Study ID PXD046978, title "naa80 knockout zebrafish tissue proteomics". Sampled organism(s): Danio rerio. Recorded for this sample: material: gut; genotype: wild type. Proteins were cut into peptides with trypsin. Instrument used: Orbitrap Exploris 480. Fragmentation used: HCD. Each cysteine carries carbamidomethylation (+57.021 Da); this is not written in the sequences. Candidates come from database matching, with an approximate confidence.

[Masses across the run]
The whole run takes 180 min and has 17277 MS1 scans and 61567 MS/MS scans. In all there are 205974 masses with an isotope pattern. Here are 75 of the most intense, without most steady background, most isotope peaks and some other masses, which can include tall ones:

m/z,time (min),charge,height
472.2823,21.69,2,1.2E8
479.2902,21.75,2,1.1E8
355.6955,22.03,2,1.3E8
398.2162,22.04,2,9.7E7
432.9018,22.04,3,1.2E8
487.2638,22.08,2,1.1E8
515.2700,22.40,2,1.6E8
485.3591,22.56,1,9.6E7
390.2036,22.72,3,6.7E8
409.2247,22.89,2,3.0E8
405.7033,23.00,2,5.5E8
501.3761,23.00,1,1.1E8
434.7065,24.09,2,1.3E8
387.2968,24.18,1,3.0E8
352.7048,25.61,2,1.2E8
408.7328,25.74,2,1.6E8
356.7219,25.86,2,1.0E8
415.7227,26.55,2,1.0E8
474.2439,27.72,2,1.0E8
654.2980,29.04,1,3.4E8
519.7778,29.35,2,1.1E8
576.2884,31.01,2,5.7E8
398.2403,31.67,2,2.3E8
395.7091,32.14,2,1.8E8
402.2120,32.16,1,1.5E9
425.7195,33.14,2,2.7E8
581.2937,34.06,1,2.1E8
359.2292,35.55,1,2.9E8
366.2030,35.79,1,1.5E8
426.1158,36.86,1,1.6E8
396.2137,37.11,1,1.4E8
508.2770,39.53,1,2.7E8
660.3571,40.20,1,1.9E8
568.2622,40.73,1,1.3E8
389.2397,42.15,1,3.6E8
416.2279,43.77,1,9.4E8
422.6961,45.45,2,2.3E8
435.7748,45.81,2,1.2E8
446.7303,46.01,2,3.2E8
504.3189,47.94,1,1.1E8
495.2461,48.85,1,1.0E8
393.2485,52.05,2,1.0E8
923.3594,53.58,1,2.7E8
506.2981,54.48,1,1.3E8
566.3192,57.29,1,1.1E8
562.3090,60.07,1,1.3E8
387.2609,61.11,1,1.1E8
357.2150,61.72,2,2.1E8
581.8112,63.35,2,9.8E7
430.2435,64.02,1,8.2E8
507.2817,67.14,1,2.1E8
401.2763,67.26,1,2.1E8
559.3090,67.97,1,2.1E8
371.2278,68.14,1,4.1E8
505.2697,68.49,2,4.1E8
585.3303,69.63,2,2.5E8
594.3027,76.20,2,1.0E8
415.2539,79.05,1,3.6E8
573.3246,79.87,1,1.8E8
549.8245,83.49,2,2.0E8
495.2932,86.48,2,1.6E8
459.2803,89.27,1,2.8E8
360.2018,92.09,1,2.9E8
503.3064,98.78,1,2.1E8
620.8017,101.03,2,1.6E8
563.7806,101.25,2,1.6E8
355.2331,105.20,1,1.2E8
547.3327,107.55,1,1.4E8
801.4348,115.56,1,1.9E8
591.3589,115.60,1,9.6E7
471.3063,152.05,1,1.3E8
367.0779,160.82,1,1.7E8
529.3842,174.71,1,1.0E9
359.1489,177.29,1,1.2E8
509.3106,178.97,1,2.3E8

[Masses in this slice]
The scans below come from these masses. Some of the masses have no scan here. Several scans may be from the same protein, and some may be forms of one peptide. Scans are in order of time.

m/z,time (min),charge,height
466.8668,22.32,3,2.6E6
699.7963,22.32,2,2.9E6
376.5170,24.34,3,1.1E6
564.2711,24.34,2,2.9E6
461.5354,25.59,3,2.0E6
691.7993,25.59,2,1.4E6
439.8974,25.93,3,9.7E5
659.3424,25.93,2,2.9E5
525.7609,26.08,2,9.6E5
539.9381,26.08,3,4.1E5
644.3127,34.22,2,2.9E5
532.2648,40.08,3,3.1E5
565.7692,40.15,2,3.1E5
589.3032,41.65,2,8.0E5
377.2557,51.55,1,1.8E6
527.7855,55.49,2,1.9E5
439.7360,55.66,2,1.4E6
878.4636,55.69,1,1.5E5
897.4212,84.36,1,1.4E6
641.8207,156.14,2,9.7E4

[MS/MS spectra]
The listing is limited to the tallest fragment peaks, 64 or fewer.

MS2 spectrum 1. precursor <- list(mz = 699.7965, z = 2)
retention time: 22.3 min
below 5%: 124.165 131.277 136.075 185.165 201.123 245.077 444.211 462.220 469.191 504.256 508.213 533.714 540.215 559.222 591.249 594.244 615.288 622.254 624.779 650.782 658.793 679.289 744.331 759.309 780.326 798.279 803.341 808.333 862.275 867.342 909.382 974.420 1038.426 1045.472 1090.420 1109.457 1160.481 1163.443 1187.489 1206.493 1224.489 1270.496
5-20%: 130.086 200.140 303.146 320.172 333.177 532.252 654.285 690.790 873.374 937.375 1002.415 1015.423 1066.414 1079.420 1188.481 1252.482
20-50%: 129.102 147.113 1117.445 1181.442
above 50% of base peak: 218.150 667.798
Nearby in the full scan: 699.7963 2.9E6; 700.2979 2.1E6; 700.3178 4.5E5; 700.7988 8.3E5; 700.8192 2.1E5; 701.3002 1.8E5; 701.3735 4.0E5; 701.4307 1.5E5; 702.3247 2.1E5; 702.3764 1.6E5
Ions assigned: 129.102 is y1-H2O, 130.086 is y1-NH3, 136.075 is imm Y, 147.113 is y1, 200.140 is y2-H2O, 201.123 is y2-NH3, 218.150 is y2, 245.077 is internal ED, 303.146 is b2-NH3, 320.172 is b2, 333.177 is y3, 444.211 is y4-H2O, 462.220 is y4, 469.191 is b7²⁺, 504.256 is a4, 508.213 is y9-CH4SO²⁺, 532.252 is b4, 533.714 is b8²⁺, 540.215 is y9²⁺, 615.288 is b5-CH4SO, 667.798 is parent-CH4SO²⁺, 679.289 is b5, 690.790 is parent-H2O²⁺, 744.331 is b6-CH4SO, 803.341 is y7-CH4SO, 808.333 is b6, 867.342 is y7, 873.374 is b7-CH4SO, 909.382 is a7, 937.375 is b7, 1002.415 is b8-CH4SO, 1015.423 is y9-CH4SO, 1038.426 is a8, 1066.414 is b8, 1079.420 is y9, 1117.445 is b9-CH4SO, 1163.443 is b9-H2O, 1181.442 is b9, 1188.481 is b10-CH4SO, 1224.489 is a10, 1252.482 is b10
Match: YRPDM[+15.9949]EEEDAK - high

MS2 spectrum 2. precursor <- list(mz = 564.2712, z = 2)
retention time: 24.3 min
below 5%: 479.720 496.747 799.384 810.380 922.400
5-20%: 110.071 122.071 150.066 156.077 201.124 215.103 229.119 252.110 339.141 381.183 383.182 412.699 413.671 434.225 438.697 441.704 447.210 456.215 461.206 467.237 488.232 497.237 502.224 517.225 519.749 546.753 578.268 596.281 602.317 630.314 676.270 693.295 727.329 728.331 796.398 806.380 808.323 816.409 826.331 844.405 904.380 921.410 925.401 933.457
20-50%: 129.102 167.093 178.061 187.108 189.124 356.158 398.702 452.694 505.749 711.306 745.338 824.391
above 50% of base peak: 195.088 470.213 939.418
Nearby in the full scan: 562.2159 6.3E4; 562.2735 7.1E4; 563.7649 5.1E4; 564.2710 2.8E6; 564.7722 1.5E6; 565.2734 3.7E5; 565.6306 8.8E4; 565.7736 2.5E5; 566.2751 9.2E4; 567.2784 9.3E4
Ions assigned: 110.071 is imm H, 167.093 is a2, 187.108 is internal DV-CO, 189.124 is y2, 195.088 is b2, 201.124 is internal DI-CO, 215.103 is internal DV, 229.119 is internal DI, 252.110 is b3, 339.141 is b4, 356.158 is b7²⁺, 412.699 is b8²⁺, 461.206 is b9-H2O²⁺, 467.237 is b5, 470.213 is b9²⁺, 519.749 is b10²⁺, 578.268 is b6-H2O, 596.281 is b6, 693.295 is b7-H2O, 711.306 is b7, 796.398 is a8, 806.380 is b8-H2O, 824.391 is b8, 921.410 is b9-H2O, 922.400 is b9-NH3, 933.457 is y9, 939.418 is b9
Match: GHGSKEDIDVA - high

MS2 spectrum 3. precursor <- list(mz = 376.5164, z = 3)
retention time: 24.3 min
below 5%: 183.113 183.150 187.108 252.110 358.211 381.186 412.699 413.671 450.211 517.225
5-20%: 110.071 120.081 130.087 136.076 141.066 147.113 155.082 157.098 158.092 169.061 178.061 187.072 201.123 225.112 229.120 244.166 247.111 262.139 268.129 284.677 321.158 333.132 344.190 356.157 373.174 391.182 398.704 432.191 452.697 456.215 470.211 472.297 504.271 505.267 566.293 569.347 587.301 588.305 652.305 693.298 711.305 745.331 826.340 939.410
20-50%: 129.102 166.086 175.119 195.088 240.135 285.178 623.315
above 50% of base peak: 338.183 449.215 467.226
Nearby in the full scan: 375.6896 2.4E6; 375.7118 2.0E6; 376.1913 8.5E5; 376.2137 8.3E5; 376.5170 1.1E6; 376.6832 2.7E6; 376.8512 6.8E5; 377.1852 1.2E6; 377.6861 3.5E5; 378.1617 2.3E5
The same neutral mass as scan 2, at another charge and at about the same time. Recurring here: scan 2's b2, b3, b7, b7²⁺, b8²⁺, b9 and b9²⁺.
Ions assigned: 110.071 is imm H, 195.088 is b2, 252.110 is b3, 356.157 is b7²⁺, 373.174 is internal KED, 412.699 is b8²⁺, 450.211 is b5-NH3, 467.226 is y9²⁺, 470.211 is b9²⁺, 693.298 is b7-H2O, 711.305 is b7, 939.410 is b9
Match: GHGSKEDIDVA - fairly high

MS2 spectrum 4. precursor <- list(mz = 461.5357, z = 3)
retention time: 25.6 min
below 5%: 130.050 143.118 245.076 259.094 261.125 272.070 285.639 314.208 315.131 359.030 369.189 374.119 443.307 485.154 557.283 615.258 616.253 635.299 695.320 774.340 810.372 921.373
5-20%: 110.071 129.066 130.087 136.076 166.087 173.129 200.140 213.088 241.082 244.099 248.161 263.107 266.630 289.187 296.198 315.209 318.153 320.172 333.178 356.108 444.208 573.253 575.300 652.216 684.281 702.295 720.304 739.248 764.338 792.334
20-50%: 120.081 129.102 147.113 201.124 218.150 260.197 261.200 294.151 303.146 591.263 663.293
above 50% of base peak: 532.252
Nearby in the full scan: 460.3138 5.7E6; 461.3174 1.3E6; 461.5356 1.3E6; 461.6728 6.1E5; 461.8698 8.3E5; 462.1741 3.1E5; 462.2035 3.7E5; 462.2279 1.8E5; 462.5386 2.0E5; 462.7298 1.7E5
Compared with scan 1, this peptide measures about 15.99 Da lighter. Shared peaks include that scan's b2, b4, y1, y2 and y3. Moved by the same mass: that scan's b5 to 663.293, b6 to 792.334, b7 to 921.373.
Ions assigned: 129.102 is y1-H2O, 130.087 is y1-NH3, 136.076 is imm Y, 147.113 is y1, 200.140 is y2-H2O, 201.124 is y2-NH3, 213.088 is internal PD, 218.150 is y2, 241.082 is internal EE-H2O, 245.076 is internal ED, 259.094 is internal EE, 266.630 is b4²⁺, 303.146 is b2-NH3, 320.172 is b2, 333.178 is y3, 356.108 is internal EED-H2O, 369.189 is internal RPD, 374.119 is internal EED, 444.208 is y4-H2O, 532.252 is b4, 573.253 is y5-H2O, 591.263 is y5, 635.299 is a5, 663.293 is b5, 702.295 is y6-H2O, 720.304 is y6, 764.338 is a6, 792.334 is b6, 921.373 is b7
Match: YRPDMEEEDAK - high

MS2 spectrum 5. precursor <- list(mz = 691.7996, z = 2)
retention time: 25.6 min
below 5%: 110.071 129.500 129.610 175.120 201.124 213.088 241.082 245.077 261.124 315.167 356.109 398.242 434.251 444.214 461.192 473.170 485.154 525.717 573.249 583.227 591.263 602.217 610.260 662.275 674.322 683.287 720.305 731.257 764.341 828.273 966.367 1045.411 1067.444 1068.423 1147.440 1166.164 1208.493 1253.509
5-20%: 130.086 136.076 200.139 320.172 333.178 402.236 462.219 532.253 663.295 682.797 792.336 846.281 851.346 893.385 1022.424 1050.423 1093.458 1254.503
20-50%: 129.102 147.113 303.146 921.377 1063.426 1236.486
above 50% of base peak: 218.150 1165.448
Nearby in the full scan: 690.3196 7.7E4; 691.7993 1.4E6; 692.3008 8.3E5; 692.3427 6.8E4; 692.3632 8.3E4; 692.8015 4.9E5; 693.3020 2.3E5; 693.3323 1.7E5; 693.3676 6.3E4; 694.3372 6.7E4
The same neutral mass as scan 4, at another charge and at about the same time. Recurring here: scan 4's b5, b6, b7, y1, y2, y3, y5 and y6.
Ions assigned: 129.102 is y1-H2O, 130.086 is y1-NH3, 136.076 is imm Y, 147.113 is y1, 200.139 is y2-H2O, 201.124 is y2-NH3, 213.088 is internal PD, 218.150 is y2, 245.077 is internal ED, 303.146 is b2-NH3, 315.167 is y3-H2O, 320.172 is b2, 333.178 is y3, 444.214 is y4-H2O, 461.192 is b7²⁺, 462.219 is y4, 473.170 is internal PDME, 525.717 is b8²⁺, 532.253 is b4, 573.249 is y5-H2O, 583.227 is b9²⁺, 591.263 is y5, 602.217 is internal PDMEE, 663.295 is b5, 682.797 is parent-H2O²⁺, 683.287 is parent-NH3²⁺, 720.305 is y6, 731.257 is internal PDMEEE, 764.341 is a6, 792.336 is b6, 851.346 is y7, 893.385 is a7, 921.377 is b7, 966.367 is y8, 1022.424 is a8, 1045.411 is y9-H2O, 1050.423 is b8, 1063.426 is y9, 1147.440 is b9-H2O, 1165.448 is b9, 1208.493 is a10, 1236.486 is b10
Match: YRPDMEEEDAK - high

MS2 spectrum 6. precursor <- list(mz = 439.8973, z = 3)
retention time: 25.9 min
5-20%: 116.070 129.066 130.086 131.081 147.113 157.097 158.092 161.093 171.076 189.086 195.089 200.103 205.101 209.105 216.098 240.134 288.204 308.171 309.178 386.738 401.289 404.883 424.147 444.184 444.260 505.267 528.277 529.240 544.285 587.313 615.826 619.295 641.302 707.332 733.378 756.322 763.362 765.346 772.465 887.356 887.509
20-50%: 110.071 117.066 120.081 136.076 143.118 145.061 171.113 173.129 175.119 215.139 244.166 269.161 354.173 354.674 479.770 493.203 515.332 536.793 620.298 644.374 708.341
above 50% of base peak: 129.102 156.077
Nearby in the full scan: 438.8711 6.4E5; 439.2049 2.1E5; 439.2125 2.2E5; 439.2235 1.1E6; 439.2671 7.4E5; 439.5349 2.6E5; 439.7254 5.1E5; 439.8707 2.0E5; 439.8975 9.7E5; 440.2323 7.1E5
Ions assigned: 117.066 is a2, 145.061 is b2, 158.092 is y1-NH3, 175.119 is y1, 288.204 is y2, 386.738 is y6²⁺, 401.289 is y3, 479.770 is y8²⁺, 515.332 is y4, 528.277 is y9-NH3²⁺, 536.793 is y9²⁺, 587.313 is y10²⁺, 615.826 is y11²⁺, 644.374 is y5, 772.465 is y6
Match: SGTNADKENLIR - high

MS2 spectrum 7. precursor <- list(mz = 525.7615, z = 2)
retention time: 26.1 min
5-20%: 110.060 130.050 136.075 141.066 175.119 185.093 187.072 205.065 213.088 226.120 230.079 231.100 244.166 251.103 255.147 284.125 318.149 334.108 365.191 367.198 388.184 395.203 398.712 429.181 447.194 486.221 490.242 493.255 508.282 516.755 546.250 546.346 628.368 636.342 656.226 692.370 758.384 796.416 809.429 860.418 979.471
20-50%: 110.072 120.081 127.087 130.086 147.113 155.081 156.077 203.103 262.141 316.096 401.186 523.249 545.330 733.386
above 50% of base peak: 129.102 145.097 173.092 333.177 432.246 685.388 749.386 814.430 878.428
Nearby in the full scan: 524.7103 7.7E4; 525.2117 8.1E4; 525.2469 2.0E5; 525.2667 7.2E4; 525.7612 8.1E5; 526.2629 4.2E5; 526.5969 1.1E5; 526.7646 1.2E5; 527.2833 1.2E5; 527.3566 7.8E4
Ions assigned: 129.102 is y1-H2O, 130.086 is y1-NH3, 145.097 is a2, 147.113 is y1, 155.081 is b2-H2O, 173.092 is b2, 187.072 is internal EG, 203.103 is internal TE-CO, 205.065 is internal GM[+15.9949], 213.088 is internal TE-H2O, 231.100 is internal TE, 262.141 is y2, 284.125 is b3-H2O, 316.096 is internal EGM[+15.9949]-H2O, 318.149 is internal GM[+15.9949]I, 333.177 is y3, 334.108 is internal EGM[+15.9949], 432.246 is y4, 447.194 is internal EGM[+15.9949]I, 490.242 is y9²⁺, 516.755 is parent-H2O²⁺, 545.330 is y5, 628.368 is y6-CH4SO, 685.388 is y7-CH4SO, 692.370 is y6, 749.386 is y7, 814.430 is y8-CH4SO, 860.418 is y8-H2O, 878.428 is y8, 979.471 is y9
Match: ATEGM[+15.9949]IVADK - high

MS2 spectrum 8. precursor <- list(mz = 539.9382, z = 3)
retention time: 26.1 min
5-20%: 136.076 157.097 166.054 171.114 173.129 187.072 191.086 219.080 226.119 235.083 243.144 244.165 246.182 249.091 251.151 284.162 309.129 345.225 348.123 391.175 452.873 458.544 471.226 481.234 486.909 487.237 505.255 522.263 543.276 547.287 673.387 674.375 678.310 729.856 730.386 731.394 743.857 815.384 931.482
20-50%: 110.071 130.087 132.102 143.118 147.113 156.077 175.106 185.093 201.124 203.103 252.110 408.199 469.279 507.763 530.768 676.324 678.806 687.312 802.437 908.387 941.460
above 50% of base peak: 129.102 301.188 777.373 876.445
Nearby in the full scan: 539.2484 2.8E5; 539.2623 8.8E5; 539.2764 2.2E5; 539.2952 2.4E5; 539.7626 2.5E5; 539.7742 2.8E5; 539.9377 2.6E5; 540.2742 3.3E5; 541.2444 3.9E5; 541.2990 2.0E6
Ions assigned: 129.102 is y1-H2O, 130.087 is y1-NH3, 147.113 is y1, 187.072 is b2, 547.287 is y4, 676.324 is y5, 876.445 is y7, 941.460 is b9
Match: EGNPTEITVERDEK isolated at M+1 - medium

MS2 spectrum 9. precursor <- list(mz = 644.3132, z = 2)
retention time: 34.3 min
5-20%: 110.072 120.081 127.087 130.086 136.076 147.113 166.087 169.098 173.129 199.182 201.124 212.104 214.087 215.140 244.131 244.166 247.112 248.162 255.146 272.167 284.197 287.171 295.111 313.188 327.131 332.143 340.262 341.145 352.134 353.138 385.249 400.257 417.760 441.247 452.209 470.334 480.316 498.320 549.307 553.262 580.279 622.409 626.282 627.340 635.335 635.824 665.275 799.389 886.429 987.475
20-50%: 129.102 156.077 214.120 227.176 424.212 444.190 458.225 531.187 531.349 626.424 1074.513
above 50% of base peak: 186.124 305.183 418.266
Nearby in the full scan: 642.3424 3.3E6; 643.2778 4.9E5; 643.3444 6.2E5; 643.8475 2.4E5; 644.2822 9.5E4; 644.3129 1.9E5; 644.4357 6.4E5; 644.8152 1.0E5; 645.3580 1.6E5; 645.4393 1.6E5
Ions assigned: 110.072 is imm H, 156.077 is y1, 186.124 is a2, 214.120 is b2, 255.146 is y2, 441.247 is y4, 799.389 is y8, 886.429 is y9, 987.475 is y10, 1074.513 is y11
Match: NVSTSTDAASVVH - fairly high

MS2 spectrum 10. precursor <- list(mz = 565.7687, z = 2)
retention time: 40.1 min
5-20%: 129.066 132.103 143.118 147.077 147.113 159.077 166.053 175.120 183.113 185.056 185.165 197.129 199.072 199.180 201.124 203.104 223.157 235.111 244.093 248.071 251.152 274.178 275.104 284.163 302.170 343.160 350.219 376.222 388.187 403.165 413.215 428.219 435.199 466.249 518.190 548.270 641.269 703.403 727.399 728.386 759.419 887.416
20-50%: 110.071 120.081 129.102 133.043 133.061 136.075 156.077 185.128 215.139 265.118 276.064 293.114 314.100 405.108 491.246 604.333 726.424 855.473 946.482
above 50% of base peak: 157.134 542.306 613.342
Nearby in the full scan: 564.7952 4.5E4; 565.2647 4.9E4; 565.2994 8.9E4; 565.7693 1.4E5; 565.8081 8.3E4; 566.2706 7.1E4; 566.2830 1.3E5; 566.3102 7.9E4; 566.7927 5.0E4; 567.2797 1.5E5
Ions assigned: 133.043 is imm C(cam), 175.120 is y1, 248.071 is a2, 276.064 is b2, 403.165 is internal CEL, 405.108 is b3, 428.219 is y4-NH3, 518.190 is b4, 542.306 is y5, 613.342 is y6, 726.424 is y7, 855.473 is y8
Match: DCELAPGVNR - high

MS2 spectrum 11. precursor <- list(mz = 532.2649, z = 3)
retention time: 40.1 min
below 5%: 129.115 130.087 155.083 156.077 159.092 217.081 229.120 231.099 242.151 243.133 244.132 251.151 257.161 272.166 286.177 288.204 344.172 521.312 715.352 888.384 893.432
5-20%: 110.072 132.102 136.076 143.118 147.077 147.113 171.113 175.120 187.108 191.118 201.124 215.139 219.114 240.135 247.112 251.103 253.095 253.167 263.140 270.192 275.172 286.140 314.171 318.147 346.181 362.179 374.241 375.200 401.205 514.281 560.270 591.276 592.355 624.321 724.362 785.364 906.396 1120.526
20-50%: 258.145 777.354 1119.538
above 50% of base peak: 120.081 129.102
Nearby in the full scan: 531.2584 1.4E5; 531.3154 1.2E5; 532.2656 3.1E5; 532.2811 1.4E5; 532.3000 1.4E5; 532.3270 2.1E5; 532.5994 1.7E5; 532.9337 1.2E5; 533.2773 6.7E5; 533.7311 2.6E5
Ions assigned: 120.081 is imm F, 129.102 is y1-H2O, 130.087 is y1-NH3, 147.113 is y1, 191.118 is a2, 219.114 is b2, 257.161 is y2-H2O, 258.145 is y2-NH3, 275.172 is y2, 374.241 is y3, 521.312 is y4, 560.270 is y10²⁺, 592.355 is y5, 624.321 is y11²⁺, 715.352 is y13-H2O²⁺, 724.362 is y13²⁺, 893.432 is y8, 1119.538 is y10
Match: FAEKPEDGEAFVQK - high

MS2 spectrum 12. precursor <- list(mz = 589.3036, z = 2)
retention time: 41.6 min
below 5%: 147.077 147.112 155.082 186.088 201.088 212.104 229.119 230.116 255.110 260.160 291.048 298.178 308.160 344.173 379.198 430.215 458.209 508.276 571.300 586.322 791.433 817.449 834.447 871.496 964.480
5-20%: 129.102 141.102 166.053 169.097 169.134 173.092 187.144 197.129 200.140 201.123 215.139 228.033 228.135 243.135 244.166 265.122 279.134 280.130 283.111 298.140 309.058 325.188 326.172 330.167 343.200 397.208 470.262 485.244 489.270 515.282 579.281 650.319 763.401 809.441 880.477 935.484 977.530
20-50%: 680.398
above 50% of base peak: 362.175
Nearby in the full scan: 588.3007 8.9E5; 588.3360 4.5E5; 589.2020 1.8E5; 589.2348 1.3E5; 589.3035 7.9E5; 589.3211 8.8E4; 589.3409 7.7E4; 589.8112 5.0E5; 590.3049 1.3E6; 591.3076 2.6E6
Ions assigned: 129.102 is y1-H2O, 147.112 is y1, 173.092 is a2, 201.088 is b2, 244.166 is y2, 280.130 is b3-H2O, 298.140 is b3, 470.262 is y4, 489.270 is y9²⁺, 508.276 is internal PAEPI, 680.398 is y6, 791.433 is y7-H2O, 809.441 is y7, 880.477 is y8, 977.530 is y9
Match: EAPAEPIPEPK - fairly high

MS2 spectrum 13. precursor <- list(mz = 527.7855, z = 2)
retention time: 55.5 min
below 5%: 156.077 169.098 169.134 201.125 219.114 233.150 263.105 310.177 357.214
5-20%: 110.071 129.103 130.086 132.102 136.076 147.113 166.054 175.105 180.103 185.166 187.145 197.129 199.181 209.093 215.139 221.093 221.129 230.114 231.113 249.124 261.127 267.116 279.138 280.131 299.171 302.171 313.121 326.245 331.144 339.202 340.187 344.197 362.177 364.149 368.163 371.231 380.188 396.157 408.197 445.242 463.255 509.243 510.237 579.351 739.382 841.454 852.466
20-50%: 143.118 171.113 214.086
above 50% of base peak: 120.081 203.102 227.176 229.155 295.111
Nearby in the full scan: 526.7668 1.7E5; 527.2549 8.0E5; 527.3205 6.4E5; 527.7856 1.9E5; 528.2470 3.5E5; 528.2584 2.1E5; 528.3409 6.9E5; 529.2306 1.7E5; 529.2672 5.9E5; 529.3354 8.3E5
Ions assigned: 129.103 is y1-H2O, 130.086 is y1-NH3, 136.076 is imm Y, 147.113 is y1, 175.105 is a2, 203.102 is b2, 310.177 is y2, 579.351 is y5, 739.382 is y6, 852.466 is y7
Match: TTICGIVYK - high

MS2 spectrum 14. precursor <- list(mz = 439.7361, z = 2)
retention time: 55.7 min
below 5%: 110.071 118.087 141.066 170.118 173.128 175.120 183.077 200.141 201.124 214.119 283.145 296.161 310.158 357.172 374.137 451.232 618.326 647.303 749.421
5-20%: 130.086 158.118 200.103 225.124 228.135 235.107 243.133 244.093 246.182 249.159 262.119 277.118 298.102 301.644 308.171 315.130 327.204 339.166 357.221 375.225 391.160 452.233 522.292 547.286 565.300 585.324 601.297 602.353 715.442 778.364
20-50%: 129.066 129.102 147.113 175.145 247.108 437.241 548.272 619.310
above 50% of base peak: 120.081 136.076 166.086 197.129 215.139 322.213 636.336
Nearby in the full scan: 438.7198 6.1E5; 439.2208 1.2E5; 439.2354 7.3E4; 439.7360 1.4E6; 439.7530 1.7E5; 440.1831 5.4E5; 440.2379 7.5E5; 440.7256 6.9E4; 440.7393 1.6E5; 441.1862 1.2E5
Ions assigned: 120.081 is imm F, 129.102 is y1-H2O, 130.086 is y1-NH3, 147.113 is y1, 215.139 is a2, 225.124 is b2-H2O, 243.133 is b2, 246.182 is y2, 310.158 is y5-NH3²⁺, 339.166 is b3-H2O, 375.225 is y3, 391.160 is internal NFE, 522.292 is y4, 618.326 is y5-H2O, 619.310 is y5-NH3, 636.336 is y5, 749.421 is y6
Match: ELNFEVK - high

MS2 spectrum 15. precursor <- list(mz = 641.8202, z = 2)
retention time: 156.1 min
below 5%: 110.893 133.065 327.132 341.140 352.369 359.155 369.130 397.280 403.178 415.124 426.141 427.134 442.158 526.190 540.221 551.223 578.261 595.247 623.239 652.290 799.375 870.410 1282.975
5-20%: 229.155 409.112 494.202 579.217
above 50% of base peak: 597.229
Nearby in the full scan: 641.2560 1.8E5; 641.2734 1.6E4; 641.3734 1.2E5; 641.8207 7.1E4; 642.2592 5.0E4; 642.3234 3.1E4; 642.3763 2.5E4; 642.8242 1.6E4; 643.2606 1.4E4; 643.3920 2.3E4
Ions assigned: 229.155 is y2, 442.158 is b4, 652.290 is b6, 799.375 is b7, 870.410 is b8
Match: DPDNPLFAPSPL - fairly high

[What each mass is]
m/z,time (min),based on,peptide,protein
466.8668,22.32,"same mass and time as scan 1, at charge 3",YRPDM[+15.9949]EEEDAK,psmb7
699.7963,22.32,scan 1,YRPDM[+15.9949]EEEDAK,psmb7
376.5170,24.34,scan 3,GHGSKEDIDVA,hadh
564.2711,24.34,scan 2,GHGSKEDIDVA,hadh
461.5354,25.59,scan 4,YRPDMEEEDAK,psmb7
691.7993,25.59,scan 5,YRPDMEEEDAK,psmb7
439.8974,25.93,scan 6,SGTNADKENLIR,casp6a
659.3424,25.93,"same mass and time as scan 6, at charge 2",SGTNADKENLIR,casp6a
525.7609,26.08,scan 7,ATEGM[+15.9949]IVADK,psmb7
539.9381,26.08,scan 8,EGNPTEITVERDEK isolated at M+1 (uncertain),"srrt, if the peptide is right"
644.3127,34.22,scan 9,NVSTSTDAASVVH,hadh
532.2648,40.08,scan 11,FAEKPEDGEAFVQK,hadh
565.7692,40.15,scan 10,DCELAPGVNR,srrt
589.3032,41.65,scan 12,EAPAEPIPEPK,srrt
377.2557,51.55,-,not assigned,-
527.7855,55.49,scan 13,TTICGIVYK,psmb7
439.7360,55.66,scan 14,ELNFEVK,casp6a
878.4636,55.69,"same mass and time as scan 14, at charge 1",ELNFEVK,casp6a
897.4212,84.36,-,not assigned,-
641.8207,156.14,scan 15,DPDNPLFAPSPL,hadh

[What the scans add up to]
- Scans 1, 4, 5, 7 and 13: 3 peptides of Proteasome subunit beta (psmb7, A0A8M9PQK9). These scans cover residues 44-52, 63-72 and 185-195 of its 286 residues.
- Scans 2, 3, 9, 11 and 15: 4 peptides of Hydroxyacyl-coenzyme A dehydrogenase, mitochondrial (hadh, Q6DI22). These scans cover residues 77-90, 94-106, 232-242 and 276-287 of its 309 residues.
- Scans 6 and 14: 2 peptides of Caspase-6 (casp6a, Q52KK6). These scans cover residues 75-86 and 90-96 of its 298 residues.
- Scans 10 and 12: 2 peptides of Serrate RNA effector molecule homolog (srrt, Q66I22). These scans cover residues 344-354 and 520-529 of its 896 residues. Scan 8 may belong here too.